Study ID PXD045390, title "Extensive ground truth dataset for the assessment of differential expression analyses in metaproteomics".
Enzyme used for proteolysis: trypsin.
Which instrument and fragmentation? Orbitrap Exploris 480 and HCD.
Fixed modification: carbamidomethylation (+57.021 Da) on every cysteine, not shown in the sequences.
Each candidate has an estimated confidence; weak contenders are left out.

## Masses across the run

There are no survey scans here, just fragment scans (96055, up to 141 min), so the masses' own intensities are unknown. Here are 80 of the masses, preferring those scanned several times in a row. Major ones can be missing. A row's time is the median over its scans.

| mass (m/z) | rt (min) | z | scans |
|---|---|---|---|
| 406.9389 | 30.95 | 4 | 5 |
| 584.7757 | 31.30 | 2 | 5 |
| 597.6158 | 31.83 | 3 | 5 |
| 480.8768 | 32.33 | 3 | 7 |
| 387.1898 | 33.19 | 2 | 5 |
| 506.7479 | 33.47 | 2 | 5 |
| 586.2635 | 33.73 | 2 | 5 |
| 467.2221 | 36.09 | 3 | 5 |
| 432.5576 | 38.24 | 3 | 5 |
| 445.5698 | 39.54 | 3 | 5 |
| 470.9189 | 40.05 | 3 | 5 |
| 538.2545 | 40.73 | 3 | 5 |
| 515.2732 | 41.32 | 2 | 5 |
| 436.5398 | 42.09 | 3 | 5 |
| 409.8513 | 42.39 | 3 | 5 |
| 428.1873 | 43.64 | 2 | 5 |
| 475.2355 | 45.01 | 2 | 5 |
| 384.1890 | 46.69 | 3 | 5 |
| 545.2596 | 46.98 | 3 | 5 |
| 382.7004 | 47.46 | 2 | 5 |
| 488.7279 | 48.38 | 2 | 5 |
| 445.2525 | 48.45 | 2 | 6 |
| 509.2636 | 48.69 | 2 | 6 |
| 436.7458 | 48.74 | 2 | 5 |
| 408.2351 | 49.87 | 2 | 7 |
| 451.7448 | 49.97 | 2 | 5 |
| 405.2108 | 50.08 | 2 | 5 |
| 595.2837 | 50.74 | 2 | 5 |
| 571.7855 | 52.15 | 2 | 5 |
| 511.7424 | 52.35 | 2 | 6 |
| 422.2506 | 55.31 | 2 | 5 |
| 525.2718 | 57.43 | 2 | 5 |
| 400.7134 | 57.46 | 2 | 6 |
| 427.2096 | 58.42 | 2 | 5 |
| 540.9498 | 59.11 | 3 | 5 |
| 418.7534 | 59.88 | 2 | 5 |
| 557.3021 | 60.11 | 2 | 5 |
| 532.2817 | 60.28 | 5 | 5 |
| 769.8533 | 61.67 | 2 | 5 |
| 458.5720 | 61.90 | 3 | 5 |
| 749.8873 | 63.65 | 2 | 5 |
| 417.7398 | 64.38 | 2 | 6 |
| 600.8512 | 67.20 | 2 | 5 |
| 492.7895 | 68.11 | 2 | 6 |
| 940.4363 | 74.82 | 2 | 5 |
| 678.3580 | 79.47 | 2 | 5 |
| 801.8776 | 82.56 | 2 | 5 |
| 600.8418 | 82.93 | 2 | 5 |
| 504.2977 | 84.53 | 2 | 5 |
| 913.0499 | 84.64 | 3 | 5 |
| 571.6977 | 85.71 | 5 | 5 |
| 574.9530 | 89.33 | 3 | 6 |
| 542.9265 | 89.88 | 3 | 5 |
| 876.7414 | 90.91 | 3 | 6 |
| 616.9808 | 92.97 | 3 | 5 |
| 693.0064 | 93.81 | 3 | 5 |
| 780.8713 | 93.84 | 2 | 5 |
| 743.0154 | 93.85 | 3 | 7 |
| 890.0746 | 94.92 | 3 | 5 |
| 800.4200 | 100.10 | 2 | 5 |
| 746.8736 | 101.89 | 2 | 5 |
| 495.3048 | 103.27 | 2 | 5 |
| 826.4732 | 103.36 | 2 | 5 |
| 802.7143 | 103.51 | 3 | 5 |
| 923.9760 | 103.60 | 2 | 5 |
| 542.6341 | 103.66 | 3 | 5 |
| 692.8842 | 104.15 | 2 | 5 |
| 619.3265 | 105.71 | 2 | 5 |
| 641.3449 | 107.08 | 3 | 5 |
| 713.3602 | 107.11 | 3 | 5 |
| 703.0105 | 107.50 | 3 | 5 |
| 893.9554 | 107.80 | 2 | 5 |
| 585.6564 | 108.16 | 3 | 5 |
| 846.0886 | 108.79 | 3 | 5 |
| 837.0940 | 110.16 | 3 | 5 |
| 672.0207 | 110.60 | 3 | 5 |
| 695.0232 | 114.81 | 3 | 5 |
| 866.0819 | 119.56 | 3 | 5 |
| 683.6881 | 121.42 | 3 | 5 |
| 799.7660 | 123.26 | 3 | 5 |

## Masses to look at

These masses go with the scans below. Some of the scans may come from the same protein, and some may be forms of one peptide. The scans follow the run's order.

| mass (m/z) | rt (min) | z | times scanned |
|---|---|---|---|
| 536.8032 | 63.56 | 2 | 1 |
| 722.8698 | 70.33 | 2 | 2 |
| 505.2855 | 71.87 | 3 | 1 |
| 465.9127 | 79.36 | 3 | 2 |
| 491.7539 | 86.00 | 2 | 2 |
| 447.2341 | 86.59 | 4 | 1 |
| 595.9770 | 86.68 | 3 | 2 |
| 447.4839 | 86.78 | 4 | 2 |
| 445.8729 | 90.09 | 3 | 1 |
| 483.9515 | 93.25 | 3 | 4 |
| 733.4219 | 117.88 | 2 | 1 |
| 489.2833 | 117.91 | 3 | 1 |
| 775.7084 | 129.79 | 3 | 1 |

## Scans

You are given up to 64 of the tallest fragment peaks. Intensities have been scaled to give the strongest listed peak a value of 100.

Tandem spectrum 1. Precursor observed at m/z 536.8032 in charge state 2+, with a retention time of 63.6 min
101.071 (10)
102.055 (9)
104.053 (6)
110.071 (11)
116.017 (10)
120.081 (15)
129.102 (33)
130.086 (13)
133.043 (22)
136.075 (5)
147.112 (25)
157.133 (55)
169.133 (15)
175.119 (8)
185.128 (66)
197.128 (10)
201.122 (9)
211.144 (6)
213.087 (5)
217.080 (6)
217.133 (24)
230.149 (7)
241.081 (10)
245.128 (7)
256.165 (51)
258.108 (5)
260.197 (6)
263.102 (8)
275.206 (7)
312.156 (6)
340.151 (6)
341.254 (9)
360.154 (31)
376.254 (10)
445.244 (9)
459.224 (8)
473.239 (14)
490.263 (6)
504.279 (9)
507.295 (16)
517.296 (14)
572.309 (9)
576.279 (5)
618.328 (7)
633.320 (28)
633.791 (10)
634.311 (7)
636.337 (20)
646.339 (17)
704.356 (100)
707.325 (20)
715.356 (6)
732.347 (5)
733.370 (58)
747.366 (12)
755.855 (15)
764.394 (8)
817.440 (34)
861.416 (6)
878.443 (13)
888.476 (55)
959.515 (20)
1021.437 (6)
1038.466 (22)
Fragment ions:
m/z 175.119: y1
m/z 504.279: y4
m/z 633.320: y5
m/z 704.356: y6
m/z 817.440: y7
m/z 888.476: y8
m/z 959.515: y9
m/z 185.128: b2
m/z 256.165: b3
m/z 157.133: a2
m/z 102.055: Imm-E
Sequence: LAAIAEEVTR
How sure: 0.98
Likely co-fragmented peptide: VPFDICNQEMTKK (3+), giving y1 147.112, b2 197.128, y2 275.206, y3 376.254, b4 459.224, y4 507.295, b5 572.309, y5 636.337, y6 764.394, y7 878.443, y8 1038.466

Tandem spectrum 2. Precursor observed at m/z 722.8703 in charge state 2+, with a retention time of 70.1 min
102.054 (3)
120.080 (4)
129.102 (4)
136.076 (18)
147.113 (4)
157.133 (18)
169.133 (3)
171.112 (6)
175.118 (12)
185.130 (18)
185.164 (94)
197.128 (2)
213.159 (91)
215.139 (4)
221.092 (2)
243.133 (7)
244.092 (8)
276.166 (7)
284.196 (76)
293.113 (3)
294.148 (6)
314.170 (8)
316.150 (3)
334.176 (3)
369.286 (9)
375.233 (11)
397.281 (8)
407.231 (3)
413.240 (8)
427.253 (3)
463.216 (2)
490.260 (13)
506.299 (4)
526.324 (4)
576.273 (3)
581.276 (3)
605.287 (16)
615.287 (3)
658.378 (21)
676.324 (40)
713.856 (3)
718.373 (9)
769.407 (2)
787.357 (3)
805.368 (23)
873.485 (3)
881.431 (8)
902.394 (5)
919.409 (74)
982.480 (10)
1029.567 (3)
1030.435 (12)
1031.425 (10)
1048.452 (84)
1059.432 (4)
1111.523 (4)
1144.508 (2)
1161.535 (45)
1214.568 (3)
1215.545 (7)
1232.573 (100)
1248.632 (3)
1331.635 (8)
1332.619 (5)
Fragment ions:
m/z 175.118: y1
m/z 276.166: y2
m/z 375.233: y3
m/z 490.260: y4
m/z 605.287: y5
m/z 676.324: y6
m/z 805.368: y7
m/z 919.409: y8
m/z 1048.452: y9
m/z 1161.535: y10
m/z 581.276: y10^2+
m/z 1232.573: y11
m/z 1331.635: y12
m/z 213.159: b2
m/z 284.196: b3
m/z 397.281: b4
m/z 526.324: b5
m/z 769.407: b7
m/z 787.357: y7-H2O
m/z 1030.435: y9-H2O
m/z 1031.425: y9-NH3
m/z 1144.508: y10-NH3
m/z 1214.568: y11-H2O
m/z 1215.545: y11-NH3
m/z 185.164: a2
m/z 369.286: a4
m/z 713.856: parent-H2O^2+
m/z 171.112: internal VA
m/z 215.139: internal LE-CO
m/z 243.133: internal LE
m/z 244.092: internal EN
m/z 314.170: internal ALE
m/z 316.150: internal DVT
m/z 413.240: internal VALE
m/z 102.054: Imm-E
Sequence: IVALENEADDVTR
How sure: 0.99

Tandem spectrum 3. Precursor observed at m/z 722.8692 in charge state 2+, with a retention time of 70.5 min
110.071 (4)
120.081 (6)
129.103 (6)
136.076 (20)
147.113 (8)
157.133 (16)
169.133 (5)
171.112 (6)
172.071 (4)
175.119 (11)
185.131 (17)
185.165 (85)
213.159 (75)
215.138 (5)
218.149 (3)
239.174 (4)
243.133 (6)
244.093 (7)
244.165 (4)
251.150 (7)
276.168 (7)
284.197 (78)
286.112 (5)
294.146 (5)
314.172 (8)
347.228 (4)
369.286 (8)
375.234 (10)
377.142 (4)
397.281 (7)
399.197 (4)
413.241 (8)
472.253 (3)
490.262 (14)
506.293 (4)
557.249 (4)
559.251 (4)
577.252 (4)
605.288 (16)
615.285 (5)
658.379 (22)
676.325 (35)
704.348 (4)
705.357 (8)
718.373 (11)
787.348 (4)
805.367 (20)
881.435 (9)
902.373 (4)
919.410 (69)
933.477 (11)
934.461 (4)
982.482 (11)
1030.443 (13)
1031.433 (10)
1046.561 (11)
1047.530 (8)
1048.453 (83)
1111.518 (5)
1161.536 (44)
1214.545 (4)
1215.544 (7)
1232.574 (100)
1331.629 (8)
The same precursor as scan 2 and at about the same time. Recurring here: scan 2's y4, y5, y6, y7, y8, y9, y10 and y11.
Fragment ions:
m/z 175.119: y1
m/z 276.168: y2
m/z 375.234: y3
m/z 490.262: y4
m/z 605.288: y5
m/z 676.325: y6
m/z 805.367: y7
m/z 919.410: y8
m/z 1048.453: y9
m/z 1161.536: y10
m/z 1232.574: y11
m/z 213.159: b2
m/z 284.197: b3
m/z 397.281: b4
m/z 472.253: y4-H2O
m/z 1030.443: y9-H2O
m/z 1031.433: y9-NH3
m/z 1215.544: y11-NH3
m/z 185.165: a2
m/z 369.286: a4
m/z 171.112: internal VA
m/z 215.138: internal LE-CO
m/z 243.133: internal LE
m/z 244.093: internal EN
m/z 314.172: internal ALE
m/z 413.241: internal VALE
Sequence: IVALENEADDVTR
How sure: 0.99

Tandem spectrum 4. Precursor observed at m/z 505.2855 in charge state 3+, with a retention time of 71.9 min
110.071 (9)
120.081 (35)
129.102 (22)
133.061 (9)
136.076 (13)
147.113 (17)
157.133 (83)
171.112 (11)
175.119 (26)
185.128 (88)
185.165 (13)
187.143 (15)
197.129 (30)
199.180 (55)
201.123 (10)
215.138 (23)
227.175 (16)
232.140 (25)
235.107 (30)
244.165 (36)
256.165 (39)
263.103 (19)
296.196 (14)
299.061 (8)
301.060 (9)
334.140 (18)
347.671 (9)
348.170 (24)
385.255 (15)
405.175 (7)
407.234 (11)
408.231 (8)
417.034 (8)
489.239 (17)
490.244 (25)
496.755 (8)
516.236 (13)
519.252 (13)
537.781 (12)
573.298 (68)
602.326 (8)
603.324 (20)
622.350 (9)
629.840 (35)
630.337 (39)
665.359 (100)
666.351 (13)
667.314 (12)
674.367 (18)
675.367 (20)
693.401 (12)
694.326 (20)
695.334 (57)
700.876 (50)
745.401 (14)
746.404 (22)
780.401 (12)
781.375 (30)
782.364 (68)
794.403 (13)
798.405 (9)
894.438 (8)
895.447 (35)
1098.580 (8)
Relative to scan 1, this peptide measures about 441.24 Da heavier. The peaks in common include scan 1's b2, b3 and y1.
Fragment ions:
m/z 175.119: y1
m/z 232.140: y2
m/z 537.781: y9^2+
m/z 573.298: y10^2+
m/z 629.840: y11^2+
m/z 665.359: y12^2+
m/z 700.876: y13^2+
m/z 185.128: b2
m/z 256.165: b3
m/z 157.133: a2
m/z 630.337: y11^2+ iso1
Sequence: LAAIAEEVTRVEGR
How sure: 0.85
Lower-ranked matches: LAALAEEVTRVEGR (0.10)
Likely co-fragmented peptide: DFAALGEAGR (2+), giving b2 263.103, b3 334.140, b4 405.175, y5 489.239, y6 602.326

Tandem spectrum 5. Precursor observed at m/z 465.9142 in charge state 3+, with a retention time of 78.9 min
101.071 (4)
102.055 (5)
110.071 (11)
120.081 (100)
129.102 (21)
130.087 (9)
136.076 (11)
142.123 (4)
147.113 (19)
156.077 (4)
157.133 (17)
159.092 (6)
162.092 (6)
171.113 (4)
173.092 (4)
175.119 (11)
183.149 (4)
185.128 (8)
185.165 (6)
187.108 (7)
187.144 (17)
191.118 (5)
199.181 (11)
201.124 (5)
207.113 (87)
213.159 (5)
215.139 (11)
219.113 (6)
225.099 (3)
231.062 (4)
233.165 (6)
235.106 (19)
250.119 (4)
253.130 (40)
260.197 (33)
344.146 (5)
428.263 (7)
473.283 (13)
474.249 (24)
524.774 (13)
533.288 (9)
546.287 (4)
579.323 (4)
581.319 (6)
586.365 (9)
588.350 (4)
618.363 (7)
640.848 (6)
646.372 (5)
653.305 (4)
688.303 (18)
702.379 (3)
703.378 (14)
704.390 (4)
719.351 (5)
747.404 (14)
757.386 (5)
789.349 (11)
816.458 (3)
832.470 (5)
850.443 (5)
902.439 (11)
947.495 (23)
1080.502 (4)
Fragment ions:
m/z 147.113: y1
m/z 260.197: y2
m/z 588.350: y5
m/z 703.378: y6
m/z 850.443: y7
m/z 947.495: y8
m/z 474.249: y8^2+
m/z 524.774: y9^2+
m/z 581.319: y10^2+
m/z 235.106: b2
m/z 546.287: b5
m/z 129.102: y1-H2O
m/z 130.087: y1-NH3
m/z 207.113: a2
m/z 187.144: internal IT-CO
m/z 215.139: internal IT
m/z 688.303: internal PFDRGD
m/z 120.081: Imm-F
Sequence: SFITPFDRGDIK
How sure: 0.99

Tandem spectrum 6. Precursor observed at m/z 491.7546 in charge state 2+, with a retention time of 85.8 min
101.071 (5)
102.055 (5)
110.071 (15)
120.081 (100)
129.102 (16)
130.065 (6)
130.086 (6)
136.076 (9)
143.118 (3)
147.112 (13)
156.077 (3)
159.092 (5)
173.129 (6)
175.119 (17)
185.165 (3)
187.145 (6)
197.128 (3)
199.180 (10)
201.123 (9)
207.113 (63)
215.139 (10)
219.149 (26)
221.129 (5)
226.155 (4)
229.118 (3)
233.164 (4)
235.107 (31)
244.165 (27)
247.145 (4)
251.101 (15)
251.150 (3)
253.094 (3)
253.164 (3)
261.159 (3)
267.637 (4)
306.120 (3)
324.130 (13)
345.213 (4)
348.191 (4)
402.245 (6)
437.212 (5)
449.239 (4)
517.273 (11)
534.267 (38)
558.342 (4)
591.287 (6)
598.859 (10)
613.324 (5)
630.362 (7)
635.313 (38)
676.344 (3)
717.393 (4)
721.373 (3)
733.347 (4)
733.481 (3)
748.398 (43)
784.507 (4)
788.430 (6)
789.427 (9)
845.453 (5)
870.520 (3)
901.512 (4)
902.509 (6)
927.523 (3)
Against scan 5, the neutral mass is about 413.23 Da lighter. The peaks in common include that scan's b2. Moved by the same mass, divided by the ion's charge: scan 5's y5 to 175.119 (y1 here), y7 to 437.212 (y3 here), y8 to 534.267 (y4 here), y8^2+ to 267.637 (y4^2+ here).
Fragment ions:
m/z 175.119: y1
m/z 437.212: y3
m/z 534.267: y4
m/z 267.637: y4^2+
m/z 635.313: y5
m/z 748.398: y6
m/z 235.107: b2
m/z 348.191: b3
m/z 449.239: b4
m/z 207.113: a2
m/z 187.145: internal IT-CO
m/z 197.128: internal IT-H2O
m/z 215.139: internal IT
m/z 233.164: internal FI-CO
m/z 261.159: internal FI
m/z 120.081: Imm-F
Sequence: SFITPFDR
How sure: 0.99
Likely co-fragmented peptide: FVADHLASVWTPK (3+), giving y1 147.112, y2 244.165, b2 247.145, y3 345.213, y5 630.362, y6 717.393, y7 788.430, y8 901.512

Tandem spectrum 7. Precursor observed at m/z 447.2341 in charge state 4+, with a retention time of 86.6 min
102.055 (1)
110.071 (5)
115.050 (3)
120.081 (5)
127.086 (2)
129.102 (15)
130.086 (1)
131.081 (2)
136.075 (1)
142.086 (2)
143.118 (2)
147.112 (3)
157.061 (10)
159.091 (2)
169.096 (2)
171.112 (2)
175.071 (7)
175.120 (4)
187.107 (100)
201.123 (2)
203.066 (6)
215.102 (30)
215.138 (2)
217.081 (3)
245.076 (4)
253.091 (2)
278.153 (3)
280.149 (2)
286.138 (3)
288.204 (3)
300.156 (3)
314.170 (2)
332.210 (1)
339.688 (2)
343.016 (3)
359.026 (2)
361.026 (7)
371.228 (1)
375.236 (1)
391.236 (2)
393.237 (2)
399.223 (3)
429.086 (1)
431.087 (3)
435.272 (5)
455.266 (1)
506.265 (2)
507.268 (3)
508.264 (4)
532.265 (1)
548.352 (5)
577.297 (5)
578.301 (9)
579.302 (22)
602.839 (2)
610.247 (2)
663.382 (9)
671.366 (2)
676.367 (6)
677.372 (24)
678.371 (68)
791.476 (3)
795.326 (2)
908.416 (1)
Fragment ions:
m/z 175.120: y1
m/z 288.204: y2
m/z 435.272: y3
m/z 548.352: y4
m/z 663.382: y5
m/z 791.476: y6
m/z 602.839: y10^2+
m/z 671.366: y11^2+
m/z 203.066: b2
m/z 175.071: a2
m/z 102.055: Imm-E
m/z 110.071: Imm-H
m/z 120.081: Imm-F
Sequence: SDELHDQGLKDLFLR
How sure: 0.90
Likely co-fragmented peptide: DVVADLMK (2+), giving y1 147.112, b2 215.102, y2 278.153, b3 314.170, y3 391.236, y4 506.265, y5 577.297, y6 676.367

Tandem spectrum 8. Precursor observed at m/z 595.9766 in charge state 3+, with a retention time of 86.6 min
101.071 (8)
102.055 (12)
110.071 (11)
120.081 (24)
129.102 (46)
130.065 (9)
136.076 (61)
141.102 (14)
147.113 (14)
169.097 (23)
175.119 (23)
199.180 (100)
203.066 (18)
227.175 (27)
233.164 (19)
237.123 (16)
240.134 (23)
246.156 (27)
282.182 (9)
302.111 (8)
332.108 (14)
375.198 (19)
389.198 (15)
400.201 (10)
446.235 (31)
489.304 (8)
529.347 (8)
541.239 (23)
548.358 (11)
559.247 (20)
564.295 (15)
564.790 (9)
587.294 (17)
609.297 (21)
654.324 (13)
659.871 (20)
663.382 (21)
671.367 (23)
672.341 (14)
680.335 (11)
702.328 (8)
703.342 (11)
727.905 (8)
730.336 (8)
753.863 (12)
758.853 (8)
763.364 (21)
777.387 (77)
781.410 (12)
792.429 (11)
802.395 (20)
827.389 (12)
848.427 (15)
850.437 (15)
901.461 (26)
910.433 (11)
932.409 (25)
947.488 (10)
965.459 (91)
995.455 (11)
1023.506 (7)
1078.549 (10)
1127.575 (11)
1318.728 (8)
Same neutral mass as scan 7, at another charge and at about the same time. The peaks in common include that scan's b2, y1, y4, y5 and y11^2+.
Fragment ions:
m/z 175.119: y1
m/z 548.358: y4
m/z 663.382: y5
m/z 671.367: y11^2+
m/z 727.905: y12^2+
m/z 792.429: y13^2+
m/z 203.066: b2
m/z 332.108: b3
m/z 101.071: Imm-Q
m/z 102.055: Imm-E
m/z 110.071: Imm-H
m/z 120.081: Imm-F
Sequence: SDELHDQGLKDLFLR
How sure: 0.90

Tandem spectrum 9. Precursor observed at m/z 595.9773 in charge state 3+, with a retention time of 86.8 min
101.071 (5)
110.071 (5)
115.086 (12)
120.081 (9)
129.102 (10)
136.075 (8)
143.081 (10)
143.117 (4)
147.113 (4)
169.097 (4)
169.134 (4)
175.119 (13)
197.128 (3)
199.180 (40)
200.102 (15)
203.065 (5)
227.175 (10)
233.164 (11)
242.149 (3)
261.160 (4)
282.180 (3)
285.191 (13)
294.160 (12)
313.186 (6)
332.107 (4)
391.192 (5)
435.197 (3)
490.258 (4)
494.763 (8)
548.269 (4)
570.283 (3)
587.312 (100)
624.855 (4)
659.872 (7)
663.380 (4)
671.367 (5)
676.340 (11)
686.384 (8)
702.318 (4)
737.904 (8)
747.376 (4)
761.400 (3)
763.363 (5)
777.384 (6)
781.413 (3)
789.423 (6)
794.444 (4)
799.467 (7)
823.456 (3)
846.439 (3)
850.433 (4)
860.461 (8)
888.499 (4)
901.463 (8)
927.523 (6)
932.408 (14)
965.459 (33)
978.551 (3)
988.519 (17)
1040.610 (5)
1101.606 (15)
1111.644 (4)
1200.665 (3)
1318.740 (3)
Same precursor as scan 8 and at about the same time. Recurring here: scan 8's b2, b3, y1, y5 and y11^2+.
Fragment ions:
m/z 175.119: y1
m/z 663.380: y5
m/z 671.367: y11^2+
m/z 203.065: b2
m/z 332.107: b3
m/z 101.071: Imm-Q
m/z 110.071: Imm-H
m/z 120.081: Imm-F
Sequence: SDELHDQGLKDLFLR
How sure: 0.90
Likely co-fragmented peptide: AAGLPEHAIQLVPVTDR (3+), giving b2 143.081, b3 200.102, b4 313.186, y3 391.192, y4 490.258, y5 587.312, b7 676.340, y6 686.384, b8 747.376, y7 799.467, b9 860.461, y8 927.523, b10 988.519, y9 1040.610, b11 1101.606, y10 1111.644, b12 1200.665

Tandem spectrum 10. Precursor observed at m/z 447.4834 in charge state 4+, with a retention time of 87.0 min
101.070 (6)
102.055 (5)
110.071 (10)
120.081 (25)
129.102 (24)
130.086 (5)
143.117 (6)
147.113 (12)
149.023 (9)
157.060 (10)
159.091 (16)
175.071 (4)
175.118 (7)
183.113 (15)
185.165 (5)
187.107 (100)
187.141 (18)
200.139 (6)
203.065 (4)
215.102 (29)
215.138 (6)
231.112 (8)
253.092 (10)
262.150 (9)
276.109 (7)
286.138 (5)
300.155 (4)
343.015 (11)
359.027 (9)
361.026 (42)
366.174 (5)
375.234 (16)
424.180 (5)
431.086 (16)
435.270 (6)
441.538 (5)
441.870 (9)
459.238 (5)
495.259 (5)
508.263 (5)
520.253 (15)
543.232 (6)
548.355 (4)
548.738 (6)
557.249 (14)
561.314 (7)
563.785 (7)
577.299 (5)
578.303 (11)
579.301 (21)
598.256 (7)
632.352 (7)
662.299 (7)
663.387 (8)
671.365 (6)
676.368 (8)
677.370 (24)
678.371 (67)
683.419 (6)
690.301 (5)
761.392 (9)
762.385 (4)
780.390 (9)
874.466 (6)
Fragment ions:
m/z 175.118: y1
m/z 435.270: y3
m/z 548.355: y4
m/z 663.387: y5
m/z 671.365: y11^2+
m/z 203.065: b2
m/z 175.071: a2
m/z 101.070: Imm-Q
m/z 102.055: Imm-E
m/z 110.071: Imm-H
m/z 120.081: Imm-F
Sequence: SDELHDQGLKDLFLR isolated at M+1
How sure: 0.80

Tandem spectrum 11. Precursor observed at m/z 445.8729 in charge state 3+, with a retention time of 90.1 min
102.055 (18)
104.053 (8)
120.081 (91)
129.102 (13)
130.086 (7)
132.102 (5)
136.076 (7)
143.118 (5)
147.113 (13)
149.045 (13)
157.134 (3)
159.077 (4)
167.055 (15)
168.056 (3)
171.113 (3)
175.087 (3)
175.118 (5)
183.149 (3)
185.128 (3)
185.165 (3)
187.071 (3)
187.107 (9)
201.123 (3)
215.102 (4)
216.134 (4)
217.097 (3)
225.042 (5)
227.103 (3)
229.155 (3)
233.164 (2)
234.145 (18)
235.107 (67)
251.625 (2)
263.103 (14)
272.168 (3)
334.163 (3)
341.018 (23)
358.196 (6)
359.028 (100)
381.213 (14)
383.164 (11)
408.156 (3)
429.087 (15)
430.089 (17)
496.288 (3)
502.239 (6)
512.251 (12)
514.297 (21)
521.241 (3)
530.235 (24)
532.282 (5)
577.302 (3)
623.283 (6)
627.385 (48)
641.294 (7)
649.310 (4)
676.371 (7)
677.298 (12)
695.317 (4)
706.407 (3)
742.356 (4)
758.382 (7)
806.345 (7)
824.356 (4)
Fragment ions:
m/z 147.113: y1
m/z 234.145: y2
m/z 381.213: y3
m/z 512.251: y4
m/z 641.294: y5
m/z 695.317: b5
m/z 824.356: b6
m/z 129.102: y1-H2O
m/z 130.086: y1-NH3
m/z 216.134: y2-H2O
m/z 623.283: y5-H2O
m/z 383.164: b3-H2O
m/z 530.235: b4-H2O
m/z 677.298: b5-H2O
m/z 806.345: b6-H2O
m/z 102.055: a1
m/z 408.156: internal FEM
m/z 104.053: Imm-M
m/z 120.081: Imm-F
Sequence: EDRFFEMFSK
How sure: 0.99
Likely co-fragmented peptide: DFIRPEI (2+), giving y1 132.102, b2 263.103, y3 358.196, y4 514.297, y5 627.385, b6 758.382

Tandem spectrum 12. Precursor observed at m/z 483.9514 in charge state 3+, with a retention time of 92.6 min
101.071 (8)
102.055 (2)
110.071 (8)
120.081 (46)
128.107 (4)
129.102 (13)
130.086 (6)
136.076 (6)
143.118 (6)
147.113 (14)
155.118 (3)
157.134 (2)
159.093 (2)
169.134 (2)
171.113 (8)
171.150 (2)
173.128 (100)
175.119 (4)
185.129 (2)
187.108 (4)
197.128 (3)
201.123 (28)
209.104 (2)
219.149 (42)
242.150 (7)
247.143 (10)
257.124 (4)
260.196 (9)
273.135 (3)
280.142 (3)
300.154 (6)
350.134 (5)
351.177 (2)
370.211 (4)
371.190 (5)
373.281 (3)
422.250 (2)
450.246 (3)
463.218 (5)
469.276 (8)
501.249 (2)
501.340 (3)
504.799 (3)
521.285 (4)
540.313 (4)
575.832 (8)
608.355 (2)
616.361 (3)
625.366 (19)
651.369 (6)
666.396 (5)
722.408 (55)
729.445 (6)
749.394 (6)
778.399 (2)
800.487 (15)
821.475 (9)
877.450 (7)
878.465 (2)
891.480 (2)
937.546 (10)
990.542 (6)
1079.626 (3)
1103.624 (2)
Fragment ions:
m/z 147.113: y1
m/z 260.196: y2
m/z 373.281: y3
m/z 501.340: y4
m/z 616.361: y5
m/z 729.445: y6
m/z 800.487: y7
m/z 937.546: y8
m/z 469.276: y8^2+
m/z 504.799: y9^2+
m/z 1079.626: y10
m/z 540.313: y10^2+
m/z 575.832: y11^2+
m/z 625.366: y12^2+
m/z 201.123: b2
m/z 129.102: y1-H2O
m/z 130.086: y1-NH3
m/z 173.128: a2
m/z 143.118: internal VA-CO
m/z 157.134: internal AL-CO
m/z 171.113: internal VA
m/z 185.129: internal AL
m/z 209.104: internal AH
m/z 242.150: internal QL
m/z 280.142: internal AAH
m/z 300.154: internal ALD
m/z 351.177: internal AAAH
m/z 101.071: Imm-Q
m/z 110.071: Imm-H
Sequence: TVVAAAHALDQLLK
How sure: 0.99

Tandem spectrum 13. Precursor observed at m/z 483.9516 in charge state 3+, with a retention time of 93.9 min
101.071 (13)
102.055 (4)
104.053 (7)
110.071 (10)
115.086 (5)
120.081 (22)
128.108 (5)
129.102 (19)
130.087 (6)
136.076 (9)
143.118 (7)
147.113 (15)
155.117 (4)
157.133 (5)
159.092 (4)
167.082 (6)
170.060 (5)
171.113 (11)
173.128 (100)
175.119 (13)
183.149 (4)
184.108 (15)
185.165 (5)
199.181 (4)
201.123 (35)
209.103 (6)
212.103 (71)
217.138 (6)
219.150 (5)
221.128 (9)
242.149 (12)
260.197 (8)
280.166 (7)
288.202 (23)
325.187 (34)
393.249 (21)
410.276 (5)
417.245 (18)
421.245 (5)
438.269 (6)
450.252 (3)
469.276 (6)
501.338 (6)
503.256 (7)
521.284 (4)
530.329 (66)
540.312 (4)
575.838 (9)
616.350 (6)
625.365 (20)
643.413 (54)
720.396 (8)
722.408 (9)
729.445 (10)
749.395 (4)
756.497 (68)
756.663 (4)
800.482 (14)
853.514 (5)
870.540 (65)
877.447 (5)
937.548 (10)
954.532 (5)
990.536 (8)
Same precursor as scan 12. Shared peaks include that scan's y4, y6, y7, y8, y8^2+, y10^2+, y11^2+ and y12^2+.
Fragment ions:
m/z 147.113: y1
m/z 260.197: y2
m/z 501.338: y4
m/z 729.445: y6
m/z 800.482: y7
m/z 937.548: y8
m/z 469.276: y8^2+
m/z 540.312: y10^2+
m/z 575.838: y11^2+
m/z 625.365: y12^2+
m/z 201.123: b2
m/z 129.102: y1-H2O
m/z 130.087: y1-NH3
m/z 173.128: a2
m/z 242.149: internal VAA
m/z 101.071: Imm-Q
m/z 110.071: Imm-H
Sequence: TVVAAAHALDQLLK
How sure: 0.99
Likely co-fragmented peptide: PNLLLELR (2+), giving y1 175.119, b2 212.103, y2 288.202, b3 325.187, y3 417.245, b4 438.269, y4 530.329, y5 643.413, y6 756.497, y7 870.540

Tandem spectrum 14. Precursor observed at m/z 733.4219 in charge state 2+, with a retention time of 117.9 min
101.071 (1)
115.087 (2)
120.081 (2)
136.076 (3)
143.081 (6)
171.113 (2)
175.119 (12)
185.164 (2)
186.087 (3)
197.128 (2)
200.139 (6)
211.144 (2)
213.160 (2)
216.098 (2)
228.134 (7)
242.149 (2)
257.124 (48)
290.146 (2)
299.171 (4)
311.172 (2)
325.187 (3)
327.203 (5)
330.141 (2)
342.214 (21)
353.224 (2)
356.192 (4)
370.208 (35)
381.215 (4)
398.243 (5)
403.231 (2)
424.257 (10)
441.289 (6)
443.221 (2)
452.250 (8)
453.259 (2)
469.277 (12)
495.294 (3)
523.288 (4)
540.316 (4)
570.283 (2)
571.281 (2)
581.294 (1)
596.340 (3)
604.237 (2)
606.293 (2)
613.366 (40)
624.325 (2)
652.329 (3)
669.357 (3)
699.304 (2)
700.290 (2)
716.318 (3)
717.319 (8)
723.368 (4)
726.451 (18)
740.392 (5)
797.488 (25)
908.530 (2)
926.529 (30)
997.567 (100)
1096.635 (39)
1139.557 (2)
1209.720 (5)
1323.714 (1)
Fragment ions:
m/z 175.119: y1
m/z 290.146: y2
m/z 403.231: y3
m/z 613.366: y5
m/z 726.451: y6
m/z 797.488: y7
m/z 926.529: y8
m/z 997.567: y9
m/z 1096.635: y10
m/z 1209.720: y11
m/z 143.081: b2
m/z 257.124: b3
m/z 370.208: b4
m/z 469.277: b5
m/z 540.316: b6
m/z 669.357: b7
m/z 740.392: b8
m/z 596.340: y5-NH3
m/z 452.250: b5-NH3
m/z 523.288: b6-NH3
m/z 652.329: b7-NH3
m/z 723.368: b8-NH3
m/z 115.087: a2
m/z 342.214: a4
m/z 171.113: internal VA
m/z 185.164: internal LV-CO
m/z 186.087: internal AN
m/z 200.139: internal NL-CO
m/z 211.144: internal IP
m/z 213.160: internal LV
m/z 228.134: internal NL
m/z 299.171: internal ANL
m/z 327.203: internal NLV
Sequence: AANLVAEAIPLLDR
How sure: 0.99

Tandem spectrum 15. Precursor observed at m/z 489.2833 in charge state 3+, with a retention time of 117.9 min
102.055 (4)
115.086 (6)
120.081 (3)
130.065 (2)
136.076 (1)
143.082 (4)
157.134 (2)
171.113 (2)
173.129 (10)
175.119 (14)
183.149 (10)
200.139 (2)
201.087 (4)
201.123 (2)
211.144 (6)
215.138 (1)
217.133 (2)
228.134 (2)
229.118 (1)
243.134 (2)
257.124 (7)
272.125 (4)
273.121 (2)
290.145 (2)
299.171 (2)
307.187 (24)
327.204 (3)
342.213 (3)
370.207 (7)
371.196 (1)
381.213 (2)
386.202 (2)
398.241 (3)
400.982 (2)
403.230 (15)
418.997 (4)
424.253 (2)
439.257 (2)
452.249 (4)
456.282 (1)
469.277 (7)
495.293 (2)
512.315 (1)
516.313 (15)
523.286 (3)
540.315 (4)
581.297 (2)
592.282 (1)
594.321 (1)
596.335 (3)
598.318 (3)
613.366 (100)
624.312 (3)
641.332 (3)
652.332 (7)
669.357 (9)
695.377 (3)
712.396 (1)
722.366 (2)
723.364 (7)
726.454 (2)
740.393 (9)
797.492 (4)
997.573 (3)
Same neutral mass as scan 14, in a different charge state and at about the same time. Shared peaks include scan 14's b8, y1, y2, y3, y5, y6, y7 and y9.
Fragment ions:
m/z 175.119: y1
m/z 290.145: y2
m/z 403.230: y3
m/z 516.313: y4
m/z 613.366: y5
m/z 307.187: y5^2+
m/z 726.454: y6
m/z 797.492: y7
m/z 997.573: y9
m/z 143.082: b2
m/z 257.124: b3
m/z 370.207: b4
m/z 469.277: b5
m/z 540.315: b6
m/z 669.357: b7
m/z 740.393: b8
m/z 273.121: y2-NH3
m/z 386.202: y3-NH3
m/z 596.335: y5-NH3
m/z 452.249: b5-NH3
m/z 523.286: b6-NH3
m/z 652.332: b7-NH3
m/z 723.364: b8-NH3
m/z 115.086: a2
m/z 342.213: a4
m/z 512.315: a6
m/z 712.396: a8
m/z 171.113: internal VA
m/z 183.149: internal IP-CO
m/z 200.139: internal NL-CO
m/z 201.087: internal AE
m/z 201.123: internal LD-CO
m/z 211.144: internal IP
m/z 228.134: internal NL
m/z 229.118: internal LD
m/z 272.125: internal AEA
m/z 299.171: internal ANL
m/z 327.204: internal NLV
m/z 398.241: internal ANLV
m/z 439.257: internal PLLD
m/z 102.055: Imm-E
Sequence: AANLVAEAIPLLDR
How sure: 0.99

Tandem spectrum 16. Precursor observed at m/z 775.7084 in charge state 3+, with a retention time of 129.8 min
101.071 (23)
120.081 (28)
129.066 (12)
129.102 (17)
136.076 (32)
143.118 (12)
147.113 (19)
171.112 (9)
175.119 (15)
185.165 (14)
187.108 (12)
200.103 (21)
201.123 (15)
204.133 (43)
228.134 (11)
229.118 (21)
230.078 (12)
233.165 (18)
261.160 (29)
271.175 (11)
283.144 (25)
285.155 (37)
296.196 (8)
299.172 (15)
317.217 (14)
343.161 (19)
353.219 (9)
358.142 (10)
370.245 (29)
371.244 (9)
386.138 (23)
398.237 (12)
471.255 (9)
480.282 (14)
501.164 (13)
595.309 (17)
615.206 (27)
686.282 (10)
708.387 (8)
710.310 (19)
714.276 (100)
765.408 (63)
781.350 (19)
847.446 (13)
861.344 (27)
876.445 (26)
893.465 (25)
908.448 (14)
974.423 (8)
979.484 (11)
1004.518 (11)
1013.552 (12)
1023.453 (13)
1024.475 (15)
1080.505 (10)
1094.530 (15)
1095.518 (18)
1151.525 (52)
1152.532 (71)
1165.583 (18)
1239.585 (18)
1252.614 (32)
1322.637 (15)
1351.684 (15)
Fragment ions: no assignments
Sequence: unknown
Part of the spectrum fits: AGVGIGADDAAYAAAGAK (2+), giving b2 129.066, y1 147.113, b3 228.134, b4 285.155, b5 398.237, y10 908.448, y13 1151.525

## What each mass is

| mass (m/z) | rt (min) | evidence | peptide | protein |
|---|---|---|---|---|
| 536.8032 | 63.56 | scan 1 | LAAIAEEVTR | pitX |
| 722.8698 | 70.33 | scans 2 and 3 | IVALENEADDVTR | pitX |
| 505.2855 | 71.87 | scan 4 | LAAIAEEVTRVEGR | pitX |
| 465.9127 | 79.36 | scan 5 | SFITPFDRGDIK | pitX |
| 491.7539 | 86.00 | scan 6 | SFITPFDR | pitX |
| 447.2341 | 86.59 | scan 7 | SDELHDQGLKDLFLR | pitX |
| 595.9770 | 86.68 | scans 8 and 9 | SDELHDQGLKDLFLR | pitX |
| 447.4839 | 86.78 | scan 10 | SDELHDQGLKDLFLR isolated at M+1 (uncertain) | pitX, if the peptide is right |
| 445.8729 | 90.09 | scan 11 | EDRFFEMFSK | pitX |
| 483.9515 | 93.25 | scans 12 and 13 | TVVAAAHALDQLLK | pitX |
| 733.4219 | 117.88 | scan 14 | AANLVAEAIPLLDR | pitX |
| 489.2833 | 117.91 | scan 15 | AANLVAEAIPLLDR | pitX |
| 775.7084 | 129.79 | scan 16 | unknown | - |

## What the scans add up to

- Scans 1, 2, 3, 4, 5, 6, 7, 8, 9, 11, 12, 13, 14 and 15: 9 peptides of Pit accessory protein (pitX, Q1M7G4, Rhizobium johnstonii). These scans cover residues 12-21, 25-38, 49-61, 70-81, 123-136 and 144-172 of its 214 residues. Scan 10 may belong here too.